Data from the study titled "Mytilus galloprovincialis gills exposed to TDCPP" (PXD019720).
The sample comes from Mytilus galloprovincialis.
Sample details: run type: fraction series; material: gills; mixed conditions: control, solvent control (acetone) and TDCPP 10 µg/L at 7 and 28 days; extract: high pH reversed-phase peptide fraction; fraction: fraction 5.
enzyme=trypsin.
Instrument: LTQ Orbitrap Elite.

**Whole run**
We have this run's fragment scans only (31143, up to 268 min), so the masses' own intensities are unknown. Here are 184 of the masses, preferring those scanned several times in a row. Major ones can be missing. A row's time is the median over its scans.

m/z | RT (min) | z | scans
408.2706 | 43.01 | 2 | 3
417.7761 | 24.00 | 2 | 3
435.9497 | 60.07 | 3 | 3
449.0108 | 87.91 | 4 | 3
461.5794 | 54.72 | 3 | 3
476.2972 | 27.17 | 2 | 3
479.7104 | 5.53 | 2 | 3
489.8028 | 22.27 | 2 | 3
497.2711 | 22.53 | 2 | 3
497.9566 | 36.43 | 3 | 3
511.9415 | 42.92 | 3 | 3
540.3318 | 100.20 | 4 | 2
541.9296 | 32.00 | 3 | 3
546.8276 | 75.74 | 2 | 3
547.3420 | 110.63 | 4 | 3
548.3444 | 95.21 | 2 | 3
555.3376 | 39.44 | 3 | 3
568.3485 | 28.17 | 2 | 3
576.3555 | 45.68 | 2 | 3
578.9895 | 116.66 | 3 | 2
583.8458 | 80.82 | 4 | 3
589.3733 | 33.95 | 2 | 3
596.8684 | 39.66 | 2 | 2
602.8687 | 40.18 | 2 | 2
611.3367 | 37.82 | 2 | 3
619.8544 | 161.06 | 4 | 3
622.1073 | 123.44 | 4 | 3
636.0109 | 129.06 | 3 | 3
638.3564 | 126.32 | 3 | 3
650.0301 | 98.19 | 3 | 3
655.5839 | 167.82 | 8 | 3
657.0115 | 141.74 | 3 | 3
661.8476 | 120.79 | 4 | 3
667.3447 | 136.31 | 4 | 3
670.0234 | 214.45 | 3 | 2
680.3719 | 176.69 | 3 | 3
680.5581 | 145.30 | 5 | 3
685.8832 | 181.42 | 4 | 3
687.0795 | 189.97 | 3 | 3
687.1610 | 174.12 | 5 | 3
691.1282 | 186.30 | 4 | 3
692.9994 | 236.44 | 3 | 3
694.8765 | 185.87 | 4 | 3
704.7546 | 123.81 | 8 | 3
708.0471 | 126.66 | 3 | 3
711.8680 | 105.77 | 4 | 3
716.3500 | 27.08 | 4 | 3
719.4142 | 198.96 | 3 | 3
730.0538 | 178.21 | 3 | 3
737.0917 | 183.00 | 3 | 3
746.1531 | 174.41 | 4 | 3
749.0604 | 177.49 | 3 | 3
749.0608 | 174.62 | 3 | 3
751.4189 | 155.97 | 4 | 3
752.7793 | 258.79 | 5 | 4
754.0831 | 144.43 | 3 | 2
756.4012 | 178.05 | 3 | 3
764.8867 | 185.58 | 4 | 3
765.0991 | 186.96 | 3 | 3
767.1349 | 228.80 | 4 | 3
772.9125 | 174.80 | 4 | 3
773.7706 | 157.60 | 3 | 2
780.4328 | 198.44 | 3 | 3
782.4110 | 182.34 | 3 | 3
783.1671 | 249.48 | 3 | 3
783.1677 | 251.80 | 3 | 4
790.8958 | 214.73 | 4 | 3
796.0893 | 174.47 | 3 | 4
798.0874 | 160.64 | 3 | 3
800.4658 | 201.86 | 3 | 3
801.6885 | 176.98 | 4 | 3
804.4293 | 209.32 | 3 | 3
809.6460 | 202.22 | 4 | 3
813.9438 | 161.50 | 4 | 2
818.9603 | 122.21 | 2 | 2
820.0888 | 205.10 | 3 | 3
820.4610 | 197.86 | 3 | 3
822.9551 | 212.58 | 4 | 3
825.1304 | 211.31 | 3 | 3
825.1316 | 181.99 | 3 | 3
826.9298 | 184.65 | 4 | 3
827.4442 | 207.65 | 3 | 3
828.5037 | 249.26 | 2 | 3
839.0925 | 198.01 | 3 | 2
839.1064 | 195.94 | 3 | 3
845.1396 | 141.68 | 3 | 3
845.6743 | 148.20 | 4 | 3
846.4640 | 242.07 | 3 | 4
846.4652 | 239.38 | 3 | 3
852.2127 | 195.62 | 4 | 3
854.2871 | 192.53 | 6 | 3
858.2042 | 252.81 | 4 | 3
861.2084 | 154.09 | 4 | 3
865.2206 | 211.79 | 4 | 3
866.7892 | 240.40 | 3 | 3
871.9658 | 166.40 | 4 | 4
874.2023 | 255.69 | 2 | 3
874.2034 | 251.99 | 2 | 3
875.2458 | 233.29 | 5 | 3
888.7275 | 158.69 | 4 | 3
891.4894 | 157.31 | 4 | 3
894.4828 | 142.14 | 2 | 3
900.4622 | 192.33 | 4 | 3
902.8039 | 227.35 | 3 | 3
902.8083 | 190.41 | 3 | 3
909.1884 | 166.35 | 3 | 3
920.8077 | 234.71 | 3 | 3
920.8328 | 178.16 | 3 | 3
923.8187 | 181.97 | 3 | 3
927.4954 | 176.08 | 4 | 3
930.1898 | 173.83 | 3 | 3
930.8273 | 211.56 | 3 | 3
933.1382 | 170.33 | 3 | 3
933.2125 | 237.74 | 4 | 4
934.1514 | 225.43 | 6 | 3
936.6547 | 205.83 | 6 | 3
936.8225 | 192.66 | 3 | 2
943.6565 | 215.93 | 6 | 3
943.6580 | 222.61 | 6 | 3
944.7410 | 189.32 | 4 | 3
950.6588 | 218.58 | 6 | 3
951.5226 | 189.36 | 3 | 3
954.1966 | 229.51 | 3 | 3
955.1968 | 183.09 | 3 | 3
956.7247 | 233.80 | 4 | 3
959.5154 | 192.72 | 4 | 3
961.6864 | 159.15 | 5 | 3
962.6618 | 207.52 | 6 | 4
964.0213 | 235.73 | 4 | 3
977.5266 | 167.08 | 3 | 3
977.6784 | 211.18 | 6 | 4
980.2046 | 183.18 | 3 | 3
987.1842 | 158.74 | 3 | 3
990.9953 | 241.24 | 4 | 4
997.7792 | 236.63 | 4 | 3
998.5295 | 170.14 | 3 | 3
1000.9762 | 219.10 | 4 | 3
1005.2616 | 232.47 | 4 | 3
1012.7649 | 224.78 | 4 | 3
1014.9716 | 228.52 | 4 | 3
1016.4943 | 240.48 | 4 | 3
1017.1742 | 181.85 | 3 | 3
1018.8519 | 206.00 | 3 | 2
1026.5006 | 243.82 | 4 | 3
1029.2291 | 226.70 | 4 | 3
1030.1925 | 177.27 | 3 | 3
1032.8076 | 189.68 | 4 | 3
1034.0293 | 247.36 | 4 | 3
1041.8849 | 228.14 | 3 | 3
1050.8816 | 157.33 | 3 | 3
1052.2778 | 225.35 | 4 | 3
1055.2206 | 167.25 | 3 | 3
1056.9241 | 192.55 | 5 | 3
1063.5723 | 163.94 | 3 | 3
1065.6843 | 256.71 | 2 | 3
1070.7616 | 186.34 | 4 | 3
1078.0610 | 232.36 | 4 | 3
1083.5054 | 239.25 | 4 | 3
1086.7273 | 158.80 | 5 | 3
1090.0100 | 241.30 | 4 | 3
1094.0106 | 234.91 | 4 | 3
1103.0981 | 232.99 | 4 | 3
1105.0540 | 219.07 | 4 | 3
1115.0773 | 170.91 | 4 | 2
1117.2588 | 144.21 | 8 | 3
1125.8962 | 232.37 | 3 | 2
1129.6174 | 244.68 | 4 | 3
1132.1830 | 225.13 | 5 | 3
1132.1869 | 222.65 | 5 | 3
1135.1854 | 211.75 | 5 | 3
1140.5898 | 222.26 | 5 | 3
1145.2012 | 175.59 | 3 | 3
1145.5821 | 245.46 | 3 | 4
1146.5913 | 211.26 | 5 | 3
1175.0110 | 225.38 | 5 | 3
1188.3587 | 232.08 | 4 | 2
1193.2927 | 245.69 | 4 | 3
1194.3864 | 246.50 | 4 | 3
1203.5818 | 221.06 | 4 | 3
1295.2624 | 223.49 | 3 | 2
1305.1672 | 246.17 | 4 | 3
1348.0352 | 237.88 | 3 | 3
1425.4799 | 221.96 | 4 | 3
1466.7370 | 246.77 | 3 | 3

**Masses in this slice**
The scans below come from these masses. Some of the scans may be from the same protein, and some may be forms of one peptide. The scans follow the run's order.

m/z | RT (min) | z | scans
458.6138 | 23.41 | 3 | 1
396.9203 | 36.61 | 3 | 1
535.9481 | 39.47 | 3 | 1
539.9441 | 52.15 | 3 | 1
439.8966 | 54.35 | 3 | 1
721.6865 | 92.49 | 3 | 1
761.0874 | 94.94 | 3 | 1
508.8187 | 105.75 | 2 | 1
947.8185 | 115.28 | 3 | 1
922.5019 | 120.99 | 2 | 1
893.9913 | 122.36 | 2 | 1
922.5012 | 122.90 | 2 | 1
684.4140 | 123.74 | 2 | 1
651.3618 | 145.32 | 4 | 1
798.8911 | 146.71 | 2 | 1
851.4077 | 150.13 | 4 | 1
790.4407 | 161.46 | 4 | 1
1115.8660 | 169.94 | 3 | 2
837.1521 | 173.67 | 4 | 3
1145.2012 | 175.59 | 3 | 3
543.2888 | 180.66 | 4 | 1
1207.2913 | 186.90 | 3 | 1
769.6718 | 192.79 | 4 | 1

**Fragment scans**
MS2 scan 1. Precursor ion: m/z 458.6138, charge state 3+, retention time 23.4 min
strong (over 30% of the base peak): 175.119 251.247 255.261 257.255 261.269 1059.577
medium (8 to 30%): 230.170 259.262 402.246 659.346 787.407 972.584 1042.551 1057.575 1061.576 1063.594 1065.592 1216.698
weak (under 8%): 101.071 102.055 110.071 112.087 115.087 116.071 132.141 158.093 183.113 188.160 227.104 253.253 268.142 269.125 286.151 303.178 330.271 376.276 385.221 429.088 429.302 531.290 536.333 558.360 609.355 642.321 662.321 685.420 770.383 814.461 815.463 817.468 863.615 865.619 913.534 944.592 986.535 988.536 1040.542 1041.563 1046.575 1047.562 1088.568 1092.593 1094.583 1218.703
Sequence: (tmt)-K(tmt)QQEVQR [fairly high, 90%]
From: Uncharacterized protein (MGAL_10B092277A, A0A8B6DA98)
Ions assigned:
| m/z | ion |
|---|---|
| 101.071 | immonium Q |
| 102.055 | immonium E |
| 112.087 | immonium R-NH3 |
| 158.093 | y1-NH3 |
| 175.119 | y1 |
| 230.170 | tag ion |
| 286.151 | y2-NH3 |
| 303.178 | y2 |
| 385.221 | y3-NH3 |
| 402.246 | y3 |
| 531.290 | y4 |
| 536.333 | b5(2+) |
| 642.321 | y5-NH3 |
| 659.346 | y5 |
| 770.383 | y6-NH3 |
| 787.407 | y6 |
| 944.592 | a4 |
| 972.584 | b4 |

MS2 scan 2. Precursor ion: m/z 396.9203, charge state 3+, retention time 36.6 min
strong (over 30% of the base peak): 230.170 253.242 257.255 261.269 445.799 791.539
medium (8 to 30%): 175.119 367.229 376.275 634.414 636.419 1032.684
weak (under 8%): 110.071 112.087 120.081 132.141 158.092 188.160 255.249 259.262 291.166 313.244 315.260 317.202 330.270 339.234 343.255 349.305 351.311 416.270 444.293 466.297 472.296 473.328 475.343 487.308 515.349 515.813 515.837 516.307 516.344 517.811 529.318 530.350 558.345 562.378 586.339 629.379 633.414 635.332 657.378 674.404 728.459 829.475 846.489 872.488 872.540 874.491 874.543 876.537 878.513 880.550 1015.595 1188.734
Sequence: (tmt)-LEGGAK(tmt)R [low, 45%]; or (tmt)-IEGGAK(tmt)R [low, 45%]
Leucine and isoleucine cannot be told apart here.
From: Apple domain-containing protein (MGAL_10B049696, A0A8B6CCQ6)
Ions assigned for the leading candidate:
| m/z | ion |
|---|---|
| 112.087 | immonium R-NH3 |
| 158.092 | y1-NH3 |
| 175.119 | y1 |
| 230.170 | tag ion |
| 315.260 | a1 |
| 343.255 | b1 |
| 472.296 | b2 |
| 515.349 | y2-NH3 |
| 529.318 | b3 |
| 558.345 | a4 |
| 586.339 | b4 |
| 629.379 | a5 |
| 657.378 | b5 |
| 829.475 | y6-NH3 |

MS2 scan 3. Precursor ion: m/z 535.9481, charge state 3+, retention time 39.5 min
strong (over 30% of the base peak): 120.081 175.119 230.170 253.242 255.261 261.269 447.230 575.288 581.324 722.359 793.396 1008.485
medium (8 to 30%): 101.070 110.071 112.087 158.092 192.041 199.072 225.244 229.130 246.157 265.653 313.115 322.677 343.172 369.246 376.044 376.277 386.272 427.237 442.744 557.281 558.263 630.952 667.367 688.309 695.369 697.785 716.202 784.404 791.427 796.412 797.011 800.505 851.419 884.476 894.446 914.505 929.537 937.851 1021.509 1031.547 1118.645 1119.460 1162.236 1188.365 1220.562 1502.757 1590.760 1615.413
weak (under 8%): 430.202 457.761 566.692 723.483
Sequence: (tmt)-RPDNTAFQSNAR [high, 99%]
From: Uncharacterized protein (MGAL_10B032242, A0A8B6H2V7)
Ions assigned:
| m/z | ion |
|---|---|
| 101.070 | immonium Q |
| 112.087 | immonium R-NH3 |
| 120.081 | immonium F |
| 158.092 | y1-NH3 |
| 175.119 | y1 |
| 229.130 | y2-NH3 |
| 230.170 | tag ion |
| 246.157 | y2 |
| 343.172 | y3-NH3 |
| 386.272 | b1 |
| 430.202 | y4-NH3 |
| 442.744 | b6(2+) |
| 447.230 | y4 |
| 557.281 | y5-H2O |
| 558.263 | y5-NH3 |
| 575.288 | y5 |
| 581.324 | b3-NH3 |
| 695.369 | b4-NH3 |
| 722.359 | y6 |
| 793.396 | y7 |
| 796.412 | b5-NH3 |
| 884.476 | b6 |
| 894.446 | y8 |
| 1008.485 | y9 |
| 1031.547 | b7 |
| 1220.562 | y11 |

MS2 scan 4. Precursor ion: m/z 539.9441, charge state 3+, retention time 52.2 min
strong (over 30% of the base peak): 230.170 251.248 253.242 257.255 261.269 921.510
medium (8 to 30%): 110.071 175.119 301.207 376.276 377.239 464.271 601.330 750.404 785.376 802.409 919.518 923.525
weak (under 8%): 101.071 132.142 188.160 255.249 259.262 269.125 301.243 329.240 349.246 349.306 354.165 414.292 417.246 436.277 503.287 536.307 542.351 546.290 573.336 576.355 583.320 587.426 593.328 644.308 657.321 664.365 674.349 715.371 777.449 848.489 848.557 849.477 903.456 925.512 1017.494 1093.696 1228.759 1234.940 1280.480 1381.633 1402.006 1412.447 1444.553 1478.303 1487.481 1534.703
Sequence: (tmt)-FSHNTQQELER [high, 99%]
From: Myosin XV (MGAL_10B027698, A0A8B6FW72)
Ions assigned:
| m/z | ion |
|---|---|
| 101.071 | immonium Q |
| 110.071 | immonium H |
| 175.119 | y1 |
| 230.170 | tag ion |
| 349.246 | a1 |
| 377.239 | b1 |
| 417.246 | y3 |
| 436.277 | a2 |
| 464.271 | b2 |
| 546.290 | y4 |
| 573.336 | a3 |
| 583.320 | b3-H2O |
| 601.330 | b3 |
| 657.321 | y5-NH3 |
| 674.349 | y5 |
| 715.371 | b4 |
| 785.376 | y6-NH3 |
| 802.409 | y6 |
| 903.456 | y7 |
| 1017.494 | y8 |

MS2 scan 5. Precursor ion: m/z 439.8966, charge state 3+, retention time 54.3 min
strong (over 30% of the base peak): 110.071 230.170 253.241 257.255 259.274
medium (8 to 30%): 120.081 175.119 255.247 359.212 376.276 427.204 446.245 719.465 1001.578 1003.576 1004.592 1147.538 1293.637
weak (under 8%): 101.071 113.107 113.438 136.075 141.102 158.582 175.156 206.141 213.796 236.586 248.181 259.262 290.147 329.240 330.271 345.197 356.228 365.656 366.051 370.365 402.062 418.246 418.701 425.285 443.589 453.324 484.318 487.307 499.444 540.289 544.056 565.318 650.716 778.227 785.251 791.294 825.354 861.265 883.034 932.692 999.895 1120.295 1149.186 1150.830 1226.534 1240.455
Sequence: (tmt)-ESFGQLHDR [high, 99%]
From: Uncharacterized protein (MGAL_10B031294, A0A8B6CBP0)
Ions assigned:
| m/z | ion |
|---|---|
| 101.071 | immonium Q |
| 110.071 | immonium H |
| 120.081 | immonium F |
| 175.119 | y1 |
| 230.170 | tag ion |
| 290.147 | y2 |
| 359.212 | b1 |
| 418.246 | a2 |
| 427.204 | y3 |
| 446.245 | b2 |
| 540.289 | y4 |
| 565.318 | a3 |

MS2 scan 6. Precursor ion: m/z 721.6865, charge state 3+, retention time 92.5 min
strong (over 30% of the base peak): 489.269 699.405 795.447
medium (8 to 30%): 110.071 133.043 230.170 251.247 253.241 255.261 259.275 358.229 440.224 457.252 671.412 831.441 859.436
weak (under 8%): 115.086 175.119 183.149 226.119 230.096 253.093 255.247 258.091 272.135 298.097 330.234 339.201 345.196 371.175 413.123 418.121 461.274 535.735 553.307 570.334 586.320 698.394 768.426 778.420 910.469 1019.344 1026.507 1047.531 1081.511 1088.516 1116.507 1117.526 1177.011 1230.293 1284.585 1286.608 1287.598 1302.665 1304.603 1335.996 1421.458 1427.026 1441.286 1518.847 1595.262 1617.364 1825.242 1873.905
Sequence: (tmt)-QMPLC(cam)PC(cam)HDPQLPANR [high, 99%]
From: Uncharacterized protein (MGAL_10B032242, A0A8B6H2V7)
Ions assigned:
| m/z | ion |
|---|---|
| 110.071 | immonium H |
| 133.043 | immonium C(cam) |
| 175.119 | y1 |
| 226.119 | internal-PQ |
| 230.096 | internal-C(cam)P-CO |
| 230.170 | tag ion |
| 253.093 | internal-HD |
| 258.091 | internal-C(cam)P |
| 272.135 | y2-NH3 |
| 298.097 | internal-C(cam)H |
| 330.234 | a1 |
| 339.201 | internal-PQL |
| 358.229 | b1 |
| 371.175 | internal-PLC(cam) |
| 413.123 | internal-C(cam)HD |
| 418.121 | internal-C(cam)PC(cam) |
| 440.224 | y4-NH3 |
| 457.252 | y4 |
| 461.274 | a2 |
| 489.269 | b2 |
| 553.307 | y5-NH3 |
| 570.334 | y5 |
| 586.320 | b3 |
| 671.412 | a4 |
| 698.394 | y6 |
| 699.405 | b4 |
| 778.420 | y7-NH3 |
| 795.447 | y7 |
| 831.441 | a5 |
| 859.436 | b5 |
| 910.469 | y8 |
| 1047.531 | y9 |
| 1088.516 | a7 |
| 1116.507 | b7 |
| 1286.608 | y11-H2O |
| 1287.598 | y11-NH3 |
| 1304.603 | y11 |

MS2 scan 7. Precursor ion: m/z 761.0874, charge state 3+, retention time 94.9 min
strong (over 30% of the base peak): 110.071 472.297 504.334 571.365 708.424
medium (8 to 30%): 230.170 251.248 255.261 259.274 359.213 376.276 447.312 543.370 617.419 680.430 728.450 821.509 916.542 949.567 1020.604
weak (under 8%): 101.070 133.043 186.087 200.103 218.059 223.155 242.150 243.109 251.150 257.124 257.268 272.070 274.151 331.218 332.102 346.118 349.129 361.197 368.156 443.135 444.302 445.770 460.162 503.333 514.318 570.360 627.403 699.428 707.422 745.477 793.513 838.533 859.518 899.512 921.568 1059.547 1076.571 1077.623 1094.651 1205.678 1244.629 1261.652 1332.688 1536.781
Sequence: (tmt)-EIVHLQAGQC(cam)GNQIGAK(tmt) [low, 50%]; or (tmt)-EIVHIQAGQC(cam)GNQIGAK(tmt) [low, 50%]
Leucine and isoleucine cannot be told apart here.
From: Tubulin beta chain (MGAL_10B065237, A0A8B6EYF6)
Ions assigned for the leading candidate:
| m/z | ion |
|---|---|
| 101.070 | immonium Q |
| 110.071 | immonium H |
| 133.043 | immonium C(cam) |
| 186.087 | internal-GQ |
| 200.103 | internal-QA |
| 218.059 | internal-C(cam)G |
| 223.155 | internal-HL-CO |
| 230.170 | tag ion |
| 242.150 | internal-LQ |
| 243.109 | internal-NQ |
| 251.150 | internal-HL |
| 257.124 | internal-QAG |
| 331.218 | a1 |
| 332.102 | internal-C(cam)GN |
| 346.118 | internal-GQC(cam) |
| 359.213 | b1 |
| 376.276 | y1 |
| 444.302 | a2 |
| 447.312 | y2 |
| 460.162 | internal-QC(cam)GN |
| 472.297 | b2 |
| 504.334 | y3 |
| 543.370 | a3 |
| 571.365 | b3 |
| 617.419 | y4 |
| 680.430 | a4 |
| 708.424 | b4 |
| 728.450 | y5-NH3 |
| 745.477 | y5 |
| 793.513 | a5 |
| 821.509 | b5 |
| 859.518 | y6 |
| 899.512 | y7-NH3 |
| 916.542 | y7 |
| 921.568 | a6 |
| 949.567 | b6 |
| 1020.604 | b7 |
| 1059.547 | y8-NH3 |
| 1076.571 | y8 |
| 1077.623 | b8 |
| 1205.678 | b9 |
| 1244.629 | y10-NH3 |
| 1261.652 | y10 |
| 1332.688 | y11 |
| 1536.781 | b12 |

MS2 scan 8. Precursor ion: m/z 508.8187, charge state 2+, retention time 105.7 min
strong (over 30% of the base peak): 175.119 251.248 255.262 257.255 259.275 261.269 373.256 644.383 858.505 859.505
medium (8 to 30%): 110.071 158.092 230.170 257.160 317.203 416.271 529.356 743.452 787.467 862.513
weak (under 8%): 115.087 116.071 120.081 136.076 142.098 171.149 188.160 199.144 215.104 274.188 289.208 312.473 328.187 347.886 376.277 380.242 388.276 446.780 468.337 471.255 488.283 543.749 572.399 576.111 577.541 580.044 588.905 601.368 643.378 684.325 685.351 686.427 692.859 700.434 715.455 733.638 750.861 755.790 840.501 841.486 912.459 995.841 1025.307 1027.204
Sequence: (tmt)-SVLDVVR [low, 50%]; or (tmt)-SVIDVVR [low, 50%]
Leucine and isoleucine cannot be told apart here.
From: Tubulin beta chain (MGAL_10B065237, A0A8B6EYF6)
Ions assigned for the leading candidate:
| m/z | ion |
|---|---|
| 158.092 | y1-NH3 |
| 175.119 | y1 |
| 230.170 | tag ion |
| 257.160 | y2-NH3 |
| 274.188 | y2 |
| 289.208 | a1 |
| 317.203 | b1 |
| 328.187 | internal-VLD |
| 373.256 | y3 |
| 388.276 | a2 |
| 416.271 | b2 |
| 471.255 | y4-NH3 |
| 488.283 | y4 |
| 529.356 | b3 |
| 601.368 | y5 |
| 644.383 | b4 |
| 700.434 | y6 |
| 715.455 | a5 |
| 743.452 | b5 |

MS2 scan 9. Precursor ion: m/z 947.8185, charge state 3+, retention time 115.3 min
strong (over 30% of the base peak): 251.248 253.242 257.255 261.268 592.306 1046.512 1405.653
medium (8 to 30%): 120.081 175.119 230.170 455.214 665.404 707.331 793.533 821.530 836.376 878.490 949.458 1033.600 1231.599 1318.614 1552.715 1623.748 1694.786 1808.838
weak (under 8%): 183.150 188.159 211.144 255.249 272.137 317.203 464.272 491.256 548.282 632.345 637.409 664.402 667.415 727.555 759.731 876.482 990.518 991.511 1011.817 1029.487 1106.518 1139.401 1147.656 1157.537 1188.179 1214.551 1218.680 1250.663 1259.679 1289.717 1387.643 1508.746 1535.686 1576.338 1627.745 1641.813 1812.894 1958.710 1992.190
Sequence: (tmt)-SFK(tmt)PDNAAFSSGQPLEDTTTNR [high, 99%]
From: Uncharacterized protein (MGAL_10B032242, A0A8B6H2V7)
Ions assigned:
| m/z | ion |
|---|---|
| 120.081 | immonium F |
| 175.119 | y1 |
| 183.150 | internal-PL-CO |
| 211.144 | internal-PL |
| 230.170 | tag ion |
| 272.137 | y2-NH3 |
| 317.203 | b1 |
| 455.214 | internal-PLED |
| 464.272 | b2 |
| 491.256 | y4 |
| 592.306 | y5 |
| 707.331 | y6 |
| 793.533 | a3 |
| 821.530 | b3 |
| 836.376 | y7 |
| 949.458 | y8 |
| 1029.487 | y9-NH3 |
| 1033.600 | b5 |
| 1046.512 | y9 |
| 1147.656 | b6 |
| 1157.537 | y10-NH3 |
| 1214.551 | y11-NH3 |
| 1218.680 | b7 |
| 1231.599 | y11 |
| 1289.717 | b8 |
| 1318.614 | y12 |
| 1387.643 | y13-H2O |
| 1405.653 | y13 |
| 1535.686 | y14-NH3 |
| 1552.715 | y14 |
| 1623.748 | y15 |
| 1694.786 | y16 |
| 1808.838 | y17 |

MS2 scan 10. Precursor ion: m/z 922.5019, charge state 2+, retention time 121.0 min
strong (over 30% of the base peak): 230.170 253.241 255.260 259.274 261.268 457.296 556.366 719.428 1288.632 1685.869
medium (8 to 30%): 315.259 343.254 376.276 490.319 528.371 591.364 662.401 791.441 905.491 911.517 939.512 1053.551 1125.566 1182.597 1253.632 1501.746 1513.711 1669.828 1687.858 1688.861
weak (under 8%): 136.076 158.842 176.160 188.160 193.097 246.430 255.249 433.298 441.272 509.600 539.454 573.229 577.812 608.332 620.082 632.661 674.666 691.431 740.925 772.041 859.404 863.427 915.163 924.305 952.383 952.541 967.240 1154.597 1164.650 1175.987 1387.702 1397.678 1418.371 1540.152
Sequence: unknown

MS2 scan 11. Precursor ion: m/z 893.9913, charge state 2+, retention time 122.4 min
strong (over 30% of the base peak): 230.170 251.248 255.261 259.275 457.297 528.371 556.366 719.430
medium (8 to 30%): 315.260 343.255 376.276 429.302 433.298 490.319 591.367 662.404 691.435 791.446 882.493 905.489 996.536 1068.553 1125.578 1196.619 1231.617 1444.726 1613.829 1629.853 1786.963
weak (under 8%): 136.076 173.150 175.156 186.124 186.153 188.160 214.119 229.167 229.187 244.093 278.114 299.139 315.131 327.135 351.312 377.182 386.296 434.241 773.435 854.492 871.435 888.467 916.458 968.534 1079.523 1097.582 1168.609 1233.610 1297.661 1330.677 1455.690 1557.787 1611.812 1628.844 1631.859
Sequence: (tmt)-INVYYNEATGGK(tmt) [high, 99%]
From: Tubulin beta chain (MGAL_10B065237, A0A8B6EYF6)
Ions assigned:
| m/z | ion |
|---|---|
| 136.076 | immonium Y |
| 186.124 | internal-NV-CO |
| 214.119 | internal-NV |
| 230.170 | tag ion |
| 244.093 | internal-NE |
| 278.114 | internal-YN |
| 299.139 | internal-YY-CO |
| 315.131 | internal-NEA |
| 315.260 | a1 |
| 327.135 | internal-YY |
| 343.255 | b1 |
| 376.276 | y1 |
| 377.182 | internal-NVY |
| 429.302 | a2 |
| 433.298 | y2 |
| 457.297 | b2 |
| 490.319 | y3 |
| 528.371 | a3 |
| 556.366 | b3 |
| 591.367 | y4 |
| 662.404 | y5 |
| 691.435 | a4 |
| 719.430 | b4 |
| 773.435 | y6-H2O |
| 791.446 | y6 |
| 882.493 | b5 |
| 888.467 | y7-NH3 |
| 905.489 | y7 |
| 968.534 | a6 |
| 996.536 | b6 |
| 1068.553 | y8 |
| 1097.582 | a7 |
| 1125.578 | b7 |
| 1196.619 | b8 |
| 1231.617 | y9 |
| 1297.661 | b9 |
| 1330.677 | y10 |
| 1444.726 | y11 |

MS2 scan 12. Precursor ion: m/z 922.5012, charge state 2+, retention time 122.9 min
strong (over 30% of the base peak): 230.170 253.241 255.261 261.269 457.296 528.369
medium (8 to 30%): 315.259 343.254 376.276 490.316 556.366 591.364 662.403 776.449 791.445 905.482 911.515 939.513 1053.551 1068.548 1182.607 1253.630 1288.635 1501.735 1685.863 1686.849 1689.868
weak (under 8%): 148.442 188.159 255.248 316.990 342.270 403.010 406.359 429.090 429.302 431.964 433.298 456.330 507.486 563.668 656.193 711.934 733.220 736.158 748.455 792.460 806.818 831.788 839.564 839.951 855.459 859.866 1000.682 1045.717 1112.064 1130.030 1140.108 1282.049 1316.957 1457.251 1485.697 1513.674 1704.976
Sequence: no reliable match

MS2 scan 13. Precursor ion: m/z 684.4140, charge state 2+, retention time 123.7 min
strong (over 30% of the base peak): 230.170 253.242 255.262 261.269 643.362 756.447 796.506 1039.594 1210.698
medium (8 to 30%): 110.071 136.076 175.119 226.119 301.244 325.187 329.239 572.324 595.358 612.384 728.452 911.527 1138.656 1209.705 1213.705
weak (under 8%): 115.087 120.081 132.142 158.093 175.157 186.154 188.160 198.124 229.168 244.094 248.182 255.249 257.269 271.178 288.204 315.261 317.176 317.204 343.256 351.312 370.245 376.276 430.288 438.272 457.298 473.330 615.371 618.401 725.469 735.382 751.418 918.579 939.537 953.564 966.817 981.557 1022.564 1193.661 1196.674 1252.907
Sequence: (tmt)-VQDAIPQVIR [high, 99%]
From: Cysteine desulfurase (MGAL_10B085461, A0A8B6GZT3)
Ions assigned:
| m/z | ion |
|---|---|
| 158.093 | y1-NH3 |
| 175.119 | y1 |
| 230.170 | tag ion |
| 271.178 | y2-NH3 |
| 288.204 | y2 |
| 301.244 | a1 |
| 325.187 | internal-PQV |
| 329.239 | b1 |
| 370.245 | y3-NH3 |
| 438.272 | internal-IPQV |
| 457.298 | b2 |
| 572.324 | b3 |
| 595.358 | y5-NH3 |
| 612.384 | y5 |
| 615.371 | a4 |
| 643.362 | b4 |
| 725.469 | y6 |
| 728.452 | a5 |
| 756.447 | b5 |
| 796.506 | y7 |
| 911.527 | y8 |
| 953.564 | a7 |
| 981.557 | b7 |
| 1022.564 | y9-NH3 |
| 1039.594 | y9 |

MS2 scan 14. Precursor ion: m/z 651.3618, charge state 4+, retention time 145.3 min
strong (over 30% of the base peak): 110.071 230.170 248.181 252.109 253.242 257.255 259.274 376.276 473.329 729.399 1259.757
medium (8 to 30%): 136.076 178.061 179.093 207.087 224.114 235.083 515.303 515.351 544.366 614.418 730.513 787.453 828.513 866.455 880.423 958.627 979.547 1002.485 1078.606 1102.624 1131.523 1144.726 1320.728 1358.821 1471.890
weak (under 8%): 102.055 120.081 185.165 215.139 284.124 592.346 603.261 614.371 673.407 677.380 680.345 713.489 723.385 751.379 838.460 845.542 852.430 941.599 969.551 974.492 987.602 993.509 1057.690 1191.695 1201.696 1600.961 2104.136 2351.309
Sequence: (tmt)-GH(cam)YTEGAELVDSVLDVVRK(tmt) [medium, 65%]
From: Tubulin beta chain (MGAL_10B065237, A0A8B6EYF6), if the peptide is right
Ions assigned:
| m/z | ion |
|---|---|
| 102.055 | immonium E |
| 110.071 | immonium H |
| 136.076 | immonium Y |
| 230.170 | tag ion |
| 376.276 | y1 |
| 515.351 | y2-NH3 |
| 614.418 | y3-NH3 |
| 713.489 | y4-NH3 |
| 730.513 | y4 |
| 828.513 | y5-NH3 |
| 845.542 | y5 |
| 941.599 | y6-NH3 |
| 958.627 | y6 |
| 974.492 | a7 |
| 1002.485 | b7 |
| 1057.690 | y7 |
| 1131.523 | b8 |
| 1144.726 | y8 |
| 1259.757 | y9 |
| 1358.821 | y10 |
| 1471.890 | y11 |
| 1600.961 | y12 |
| 2104.136 | y17-H2O |

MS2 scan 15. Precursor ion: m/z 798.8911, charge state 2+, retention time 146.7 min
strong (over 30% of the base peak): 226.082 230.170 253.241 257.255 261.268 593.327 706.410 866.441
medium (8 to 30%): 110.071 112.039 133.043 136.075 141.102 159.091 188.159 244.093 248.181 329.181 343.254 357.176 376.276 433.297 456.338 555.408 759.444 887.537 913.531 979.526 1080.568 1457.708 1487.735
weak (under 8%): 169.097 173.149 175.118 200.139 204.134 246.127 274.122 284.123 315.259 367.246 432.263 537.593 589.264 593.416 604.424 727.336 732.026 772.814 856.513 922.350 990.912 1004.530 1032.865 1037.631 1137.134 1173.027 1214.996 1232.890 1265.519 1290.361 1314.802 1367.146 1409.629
Sequence: (ac)-SNLC(cam)TLC(cam)IC(cam)GK(tmt) [high, 99%]
From: Uncharacterized protein (MGAL_10B032242, A0A8B6H2V7)
Ions assigned:
| m/z | ion |
|---|---|
| 133.043 | immonium C(cam) |
| 226.082 | b2-H2O |
| 230.170 | tag ion |
| 244.093 | b2 |
| 329.181 | a3 |
| 357.176 | b3 |
| 376.276 | y1 |
| 433.297 | y2 |
| 593.327 | y3 |
| 706.410 | y4 |
| 866.441 | y5 |
| 979.526 | y6 |
| 1080.568 | y7 |

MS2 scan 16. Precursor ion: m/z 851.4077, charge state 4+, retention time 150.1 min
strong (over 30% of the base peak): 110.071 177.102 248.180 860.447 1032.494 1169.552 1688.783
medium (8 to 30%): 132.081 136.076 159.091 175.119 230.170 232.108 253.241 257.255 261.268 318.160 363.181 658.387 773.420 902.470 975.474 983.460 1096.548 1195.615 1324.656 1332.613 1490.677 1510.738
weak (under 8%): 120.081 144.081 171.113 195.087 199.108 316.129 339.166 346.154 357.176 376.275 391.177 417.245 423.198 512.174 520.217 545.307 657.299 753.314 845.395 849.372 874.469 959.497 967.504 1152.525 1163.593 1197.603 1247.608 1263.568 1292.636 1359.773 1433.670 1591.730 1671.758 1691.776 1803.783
Sequence: (tmt)-FWE(cam)VISDEHGIDPTGTYHGDSDLQLER [low, 40%]; or (tmt)-FWEVISD(cam)EHGIDPTGTYHGDSDLQLER [very low, 30%]
The fragments leave the site open.
From: Tubulin beta chain (MGAL_10B065237, A0A8B6EYF6), if the peptide is right
Ions assigned for the leading candidate:
| m/z | ion |
|---|---|
| 110.071 | immonium H |
| 120.081 | immonium F |
| 136.076 | immonium Y |
| 159.091 | immonium W |
| 171.113 | internal-GI |
| 175.119 | y1 |
| 195.087 | internal-HG |
| 199.108 | internal-PT |
| 230.170 | tag ion |
| 357.176 | internal-DLQ |
| 417.245 | y3 |
| 423.198 | internal-HGID |
| 545.307 | y4 |
| 657.299 | internal-PTGTYH |
| 658.387 | y5 |
| 773.420 | y6 |
| 860.447 | y7 |
| 975.474 | y8 |
| 1032.494 | y9 |
| 1152.525 | y10-NH3 |
| 1163.593 | b7 |
| 1169.552 | y10 |
| 1292.636 | b8 |
| 1332.613 | y11 |
| 1433.670 | y12 |
| 1490.677 | y13 |
| 1591.730 | y14 |
| 1671.758 | y15-NH3 |
| 1688.783 | y15 |

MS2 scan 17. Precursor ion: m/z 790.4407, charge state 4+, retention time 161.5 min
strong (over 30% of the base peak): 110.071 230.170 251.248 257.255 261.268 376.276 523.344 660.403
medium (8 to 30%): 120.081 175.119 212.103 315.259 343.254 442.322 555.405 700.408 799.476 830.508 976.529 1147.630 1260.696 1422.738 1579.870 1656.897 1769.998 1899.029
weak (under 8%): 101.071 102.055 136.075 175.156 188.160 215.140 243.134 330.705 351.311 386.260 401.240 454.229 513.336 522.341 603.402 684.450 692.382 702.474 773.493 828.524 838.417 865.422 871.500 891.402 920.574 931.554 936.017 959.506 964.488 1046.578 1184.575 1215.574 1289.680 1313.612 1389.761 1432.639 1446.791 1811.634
Sequence: (tmt)-IVLEDC(cam)K(tmt)EPNIEITDTGLHFK(tmt) [high, 99%]
From: Cytosolic prostaglandin-E synthase (MGAL_10B034793, A0A8B6CE94)
Ions assigned:
| m/z | ion |
|---|---|
| 102.055 | immonium E |
| 110.071 | immonium H |
| 120.081 | immonium F |
| 212.103 | internal-PN |
| 215.140 | internal-IT |
| 230.170 | tag ion |
| 243.134 | internal-LE |
| 315.259 | a1 |
| 330.705 | y3(2+) |
| 343.254 | b1 |
| 376.276 | y1 |
| 442.322 | b2 |
| 454.229 | internal-EPNI |
| 523.344 | y2 |
| 555.405 | b3 |
| 660.403 | y3 |
| 684.450 | b4 |
| 773.493 | y4 |
| 799.476 | b5 |
| 830.508 | y5 |
| 931.554 | y6 |
| 959.506 | b6 |
| 1046.578 | y7 |
| 1147.630 | y8 |
| 1389.761 | y10 |
| 1579.870 | parent(2+) |
| 1656.897 | b10 |
| 1769.998 | b11 |
| 1899.029 | b12 |

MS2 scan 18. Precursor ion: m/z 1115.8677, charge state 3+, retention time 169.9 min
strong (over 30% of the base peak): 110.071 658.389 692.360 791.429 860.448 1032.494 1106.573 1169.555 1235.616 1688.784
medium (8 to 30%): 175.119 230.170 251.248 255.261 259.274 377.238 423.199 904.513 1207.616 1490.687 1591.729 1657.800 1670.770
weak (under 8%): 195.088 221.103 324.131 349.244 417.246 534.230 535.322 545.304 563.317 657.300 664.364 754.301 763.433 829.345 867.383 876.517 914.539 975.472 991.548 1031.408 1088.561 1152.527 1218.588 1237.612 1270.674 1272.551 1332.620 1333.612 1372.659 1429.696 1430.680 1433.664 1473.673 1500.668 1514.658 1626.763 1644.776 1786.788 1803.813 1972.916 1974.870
Sequence: (tmt)-FWEVISDEHGIDPTGTYHGDSDLQLER [high, 99%]
From: Tubulin beta chain (MGAL_10B065237, A0A8B6EYF6)
Ions assigned:
| m/z | ion |
|---|---|
| 110.071 | immonium H |
| 175.119 | y1 |
| 195.088 | internal-HG |
| 230.170 | tag ion |
| 324.131 | internal-EHG |
| 349.244 | a1 |
| 377.238 | b1 |
| 417.246 | y3 |
| 423.199 | internal-HGID |
| 535.322 | a2 |
| 545.304 | y4 |
| 563.317 | b2 |
| 657.300 | internal-PTGTYH |
| 658.389 | y5 |
| 664.364 | a3 |
| 692.360 | b3 |
| 763.433 | a4 |
| 791.429 | b4 |
| 860.448 | y7 |
| 876.517 | a5 |
| 904.513 | b5 |
| 975.472 | y8 |
| 991.548 | b6 |
| 1032.494 | y9 |
| 1088.561 | b7-H2O |
| 1106.573 | b7 |
| 1152.527 | y10-NH3 |
| 1169.555 | y10 |
| 1207.616 | a8 |
| 1235.616 | b8 |
| 1332.620 | y11 |
| 1333.612 | y11 13C |
| 1429.696 | b10 |
| 1433.664 | y12 |
| 1473.673 | y13-NH3 |
| 1490.687 | y13 |
| 1591.729 | y14 |
| 1657.800 | b12 |
| 1670.770 | y15-H2O |
| 1688.784 | y15 |
| 1786.788 | y16-NH3 |
| 1803.813 | y16 |

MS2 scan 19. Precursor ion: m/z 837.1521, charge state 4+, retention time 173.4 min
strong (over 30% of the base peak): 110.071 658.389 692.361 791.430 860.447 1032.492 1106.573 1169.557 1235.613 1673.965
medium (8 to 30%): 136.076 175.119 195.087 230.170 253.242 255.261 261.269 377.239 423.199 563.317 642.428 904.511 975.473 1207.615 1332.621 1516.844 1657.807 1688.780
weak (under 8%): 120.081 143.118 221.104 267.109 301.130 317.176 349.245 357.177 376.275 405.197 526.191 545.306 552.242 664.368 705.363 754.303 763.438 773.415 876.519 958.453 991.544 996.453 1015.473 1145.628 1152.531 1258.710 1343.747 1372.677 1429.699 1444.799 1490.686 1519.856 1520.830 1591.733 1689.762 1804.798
Same neutral mass as scan 18, at another charge, but 3 min later. Shared peaks include scan 18's y7, y8, y9, y10, y11, y13, y14 and y15.
Sequence: (tmt)-FWEVISDEHGIDPTGTYHGDSDLQLER [high, 99%]
From: Tubulin beta chain (MGAL_10B065237, A0A8B6EYF6)
Ions assigned:
| m/z | ion |
|---|---|
| 110.071 | immonium H |
| 120.081 | immonium F |
| 136.076 | immonium Y |
| 175.119 | y1 |
| 195.087 | internal-HG |
| 230.170 | tag ion |
| 267.109 | internal-EH |
| 301.130 | internal-YH |
| 349.245 | a1 |
| 357.177 | internal-DLQ |
| 377.239 | b1 |
| 423.199 | internal-HGID |
| 545.306 | y4 |
| 563.317 | b2 |
| 658.389 | y5 |
| 664.368 | a3 |
| 692.361 | b3 |
| 763.438 | a4 |
| 773.415 | y6 |
| 791.430 | b4 |
| 860.447 | y7 |
| 876.519 | a5 |
| 904.511 | b5 |
| 958.453 | y8-NH3 |
| 975.473 | y8 |
| 991.544 | b6 |
| 1015.473 | y9-NH3 |
| 1032.492 | y9 |
| 1106.573 | b7 |
| 1152.531 | y10-NH3 |
| 1169.557 | y10 |
| 1207.615 | a8 |
| 1235.613 | b8 |
| 1332.621 | y11 |
| 1372.677 | b9 |
| 1429.699 | b10 |
| 1490.686 | y13 |
| 1591.733 | y14 |
| 1657.807 | b12 |
| 1688.780 | y15 |

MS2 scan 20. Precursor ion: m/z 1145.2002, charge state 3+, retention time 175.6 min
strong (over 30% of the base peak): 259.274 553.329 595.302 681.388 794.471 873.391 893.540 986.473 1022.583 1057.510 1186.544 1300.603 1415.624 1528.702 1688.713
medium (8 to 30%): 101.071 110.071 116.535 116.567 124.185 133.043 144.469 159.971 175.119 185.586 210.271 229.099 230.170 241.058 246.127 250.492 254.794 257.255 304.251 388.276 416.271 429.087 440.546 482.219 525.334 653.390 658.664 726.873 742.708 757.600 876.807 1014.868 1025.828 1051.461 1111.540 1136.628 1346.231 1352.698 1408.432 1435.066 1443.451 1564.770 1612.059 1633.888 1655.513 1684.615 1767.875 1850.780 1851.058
Sequence: (tmt)-SVHQLVENTDETYC(cam)IDNEALYDIC(cam)FR [high, 99%]
From: Tubulin beta chain (MGAL_10B065237, A0A8B6EYF6)
Ions assigned:
| m/z | ion |
|---|---|
| 101.071 | immonium Q |
| 110.071 | immonium H |
| 133.043 | immonium C(cam) |
| 175.119 | y1 |
| 230.170 | tag ion |
| 388.276 | a2 |
| 416.271 | b2 |
| 482.219 | y3 |
| 525.334 | a3 |
| 553.329 | b3 |
| 595.302 | y4 |
| 653.390 | a4 |
| 681.388 | b4 |
| 794.471 | b5 |
| 873.391 | y6 |
| 893.540 | b6 |
| 986.473 | y7 |
| 1022.583 | b7 |
| 1057.510 | y8 |
| 1136.628 | b8 |
| 1300.603 | y10 |
| 1352.698 | b10 |
| 1415.624 | y11 |
| 1528.702 | y12 |
| 1564.770 | b12-H2O |

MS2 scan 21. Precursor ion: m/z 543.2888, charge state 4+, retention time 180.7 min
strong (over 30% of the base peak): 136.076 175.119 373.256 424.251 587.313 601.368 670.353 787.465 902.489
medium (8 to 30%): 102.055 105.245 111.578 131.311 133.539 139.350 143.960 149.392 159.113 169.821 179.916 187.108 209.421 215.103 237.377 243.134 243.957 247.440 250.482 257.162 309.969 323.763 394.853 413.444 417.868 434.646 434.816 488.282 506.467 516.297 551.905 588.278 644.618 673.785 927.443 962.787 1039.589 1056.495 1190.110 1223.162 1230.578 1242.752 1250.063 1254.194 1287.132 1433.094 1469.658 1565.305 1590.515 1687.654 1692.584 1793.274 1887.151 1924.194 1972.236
Sequence: (tmt)-GHYT(-h2o)EGAELVDSVLDVVR [low, 60%]; or (tmt)-GHYTE(-h2o)GAELVDSVLDVVR [very low, 20%]; or (tmt)-GHYTEGAE(-h2o)LVDSVLDVVR [very low, 5%]
The fragments leave the site open.
From: Tubulin beta chain (MGAL_10B065237, A0A8B6EYF6), if the peptide is right
Ions assigned for the leading candidate:
| m/z | ion |
|---|---|
| 102.055 | immonium E |
| 136.076 | immonium Y |
| 159.113 | internal-SV-CO |
| 175.119 | y1 |
| 187.108 | internal-SV |
| 215.103 | internal-VD |
| 243.134 | internal-EL |
| 257.162 | y2-NH3 |
| 373.256 | y3 |
| 424.251 | b2 |
| 488.282 | y4 |
| 587.313 | b3 |
| 601.368 | y5 |
| 670.353 | b4 |
| 787.465 | y7 |
| 902.489 | y8 |
| 927.443 | b7 |
| 1056.495 | b8 |

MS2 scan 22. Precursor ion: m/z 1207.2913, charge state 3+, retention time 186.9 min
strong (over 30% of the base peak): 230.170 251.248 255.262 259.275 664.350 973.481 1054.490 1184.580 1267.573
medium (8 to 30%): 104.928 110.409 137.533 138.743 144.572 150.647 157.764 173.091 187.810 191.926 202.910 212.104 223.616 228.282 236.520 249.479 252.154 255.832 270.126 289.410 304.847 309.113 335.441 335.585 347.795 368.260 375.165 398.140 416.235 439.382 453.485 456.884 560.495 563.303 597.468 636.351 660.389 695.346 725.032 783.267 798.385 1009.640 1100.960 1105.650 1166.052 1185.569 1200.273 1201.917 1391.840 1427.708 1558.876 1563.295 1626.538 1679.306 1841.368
Sequence: (tmt)-ADFTPPDPNYIPVPEK(tmt)LPDFPDQSAAYR selected as M+1 [fairly high, 90%]
From: Uncharacterized protein (MGAL_10B035596, A0A8B6G9Y3)
Ions assigned:
| m/z | ion |
|---|---|
| 230.170 | tag ion |
| 375.165 | internal-PNY |
| 416.235 | b2 |
| 563.303 | b3 |
| 636.351 | a4 |
| 664.350 | b4 |
| 695.346 | y6 |
| 973.481 | b7 |
| 1054.490 | y9 |
| 1184.580 | b9 |

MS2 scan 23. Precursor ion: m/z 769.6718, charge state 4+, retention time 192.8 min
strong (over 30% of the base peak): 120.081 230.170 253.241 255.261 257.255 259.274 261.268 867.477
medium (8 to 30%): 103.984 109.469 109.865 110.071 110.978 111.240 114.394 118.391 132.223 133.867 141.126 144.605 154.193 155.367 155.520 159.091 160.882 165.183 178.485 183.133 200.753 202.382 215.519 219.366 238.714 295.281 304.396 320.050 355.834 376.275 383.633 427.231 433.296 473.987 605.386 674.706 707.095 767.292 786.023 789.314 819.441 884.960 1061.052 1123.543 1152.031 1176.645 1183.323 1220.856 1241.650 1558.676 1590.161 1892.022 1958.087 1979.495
Sequence: (tmt)-IVYFDFQVGDEK(tmt)PLFEQEGK(tmt) [fairly high, 90%]
From: p24 family protein gamma-3 (MGAL_10B086442, A0A8B6HK31)
Ions assigned:
| m/z | ion |
|---|---|
| 120.081 | immonium F |
| 230.170 | tag ion |
| 376.275 | y1 |
| 433.296 | y2 |
| 605.386 | b3 |
| 819.441 | y5 |
| 867.477 | b5 |
| 1176.645 | y8 |

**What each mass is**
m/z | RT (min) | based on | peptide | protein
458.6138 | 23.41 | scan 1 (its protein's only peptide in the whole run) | (tmt)-K(tmt)QQEVQR | Uncharacterized protein (A0A8B6DA98) (rests on one peptide)
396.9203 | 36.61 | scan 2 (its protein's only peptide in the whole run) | (tmt)-LEGGAK(tmt)R (I or L uncertain) | Apple domain-containing protein (A0A8B6CCQ6) (rests on one peptide)
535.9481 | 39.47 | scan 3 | (tmt)-RPDNTAFQSNAR | Uncharacterized protein (A0A8B6H2V7)
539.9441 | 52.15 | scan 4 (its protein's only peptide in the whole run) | (tmt)-FSHNTQQELER | Myosin XV (A0A8B6FW72) (rests on one peptide)
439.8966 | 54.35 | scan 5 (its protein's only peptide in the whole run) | (tmt)-ESFGQLHDR | Uncharacterized protein (A0A8B6CBP0) (rests on one peptide)
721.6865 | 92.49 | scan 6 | (tmt)-QMPLC(cam)PC(cam)HDPQLPANR | Uncharacterized protein (A0A8B6H2V7)
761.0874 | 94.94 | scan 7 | (tmt)-EIVHLQAGQC(cam)GNQIGAK(tmt) (I or L uncertain) | Tubulin beta chain (A0A8B6EYF6)
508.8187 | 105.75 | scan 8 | (tmt)-SVLDVVR (I or L uncertain) | Tubulin beta chain (A0A8B6EYF6)
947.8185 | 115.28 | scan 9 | (tmt)-SFK(tmt)PDNAAFSSGQPLEDTTTNR | Uncharacterized protein (A0A8B6H2V7)
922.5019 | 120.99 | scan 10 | unknown | -
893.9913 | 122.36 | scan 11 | (tmt)-INVYYNEATGGK(tmt) | Tubulin beta chain (A0A8B6EYF6)
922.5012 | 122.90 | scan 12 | unknown | -
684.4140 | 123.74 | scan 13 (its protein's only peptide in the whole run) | (tmt)-VQDAIPQVIR | Cysteine desulfurase (A0A8B6GZT3) (rests on one peptide)
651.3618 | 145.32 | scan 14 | (tmt)-GH(cam)YTEGAELVDSVLDVVRK(tmt) (uncertain) | Tubulin beta chain (A0A8B6EYF6), if the peptide is right
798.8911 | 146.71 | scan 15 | (ac)-SNLC(cam)TLC(cam)IC(cam)GK(tmt) | Uncharacterized protein (A0A8B6H2V7)
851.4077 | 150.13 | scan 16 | (tmt)-FWE(cam)VISDEHGIDPTGTYHGDSDLQLER (only a guess) | Tubulin beta chain (A0A8B6EYF6), if the peptide is right
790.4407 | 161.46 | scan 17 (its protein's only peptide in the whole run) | (tmt)-IVLEDC(cam)K(tmt)EPNIEITDTGLHFK(tmt) | Cytosolic prostaglandin-E synthase (A0A8B6CE94) (rests on one peptide)
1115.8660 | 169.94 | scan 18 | (tmt)-FWEVISDEHGIDPTGTYHGDSDLQLER | Tubulin beta chain (A0A8B6EYF6)
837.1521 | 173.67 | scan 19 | (tmt)-FWEVISDEHGIDPTGTYHGDSDLQLER | Tubulin beta chain (A0A8B6EYF6)
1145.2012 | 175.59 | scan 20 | (tmt)-SVHQLVENTDETYC(cam)IDNEALYDIC(cam)FR | Tubulin beta chain (A0A8B6EYF6)
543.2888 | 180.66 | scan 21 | (tmt)-GHYT(-h2o)EGAELVDSVLDVVR (uncertain) | Tubulin beta chain (A0A8B6EYF6), if the peptide is right
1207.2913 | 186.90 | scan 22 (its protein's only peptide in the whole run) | (tmt)-ADFTPPDPNYIPVPEK(tmt)LPDFPDQSAAYR selected as M+1 | Uncharacterized protein (A0A8B6G9Y3) (rests on one peptide)
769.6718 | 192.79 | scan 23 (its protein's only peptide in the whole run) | (tmt)-IVYFDFQVGDEK(tmt)PLFEQEGK(tmt) | p24 family protein gamma-3 (A0A8B6HK31) (rests on one peptide)

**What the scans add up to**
- Scans 3, 6, 9 and 15: 4 peptides of Uncharacterized protein (MGAL_10B032242, A0A8B6H2V7). These scans cover residues 2-12, 249-270, 385-396 and 411-426 of its 455 residues.
- Scans 7, 8, 11, 18, 19 and 20: 5 peptides of Tubulin beta chain (MGAL_10B065237, A0A8B6EYF6). These scans cover residues 3-58, 115-121 and 188-213 of its 447 residues. Scans 14, 16 and 21 may belong here too.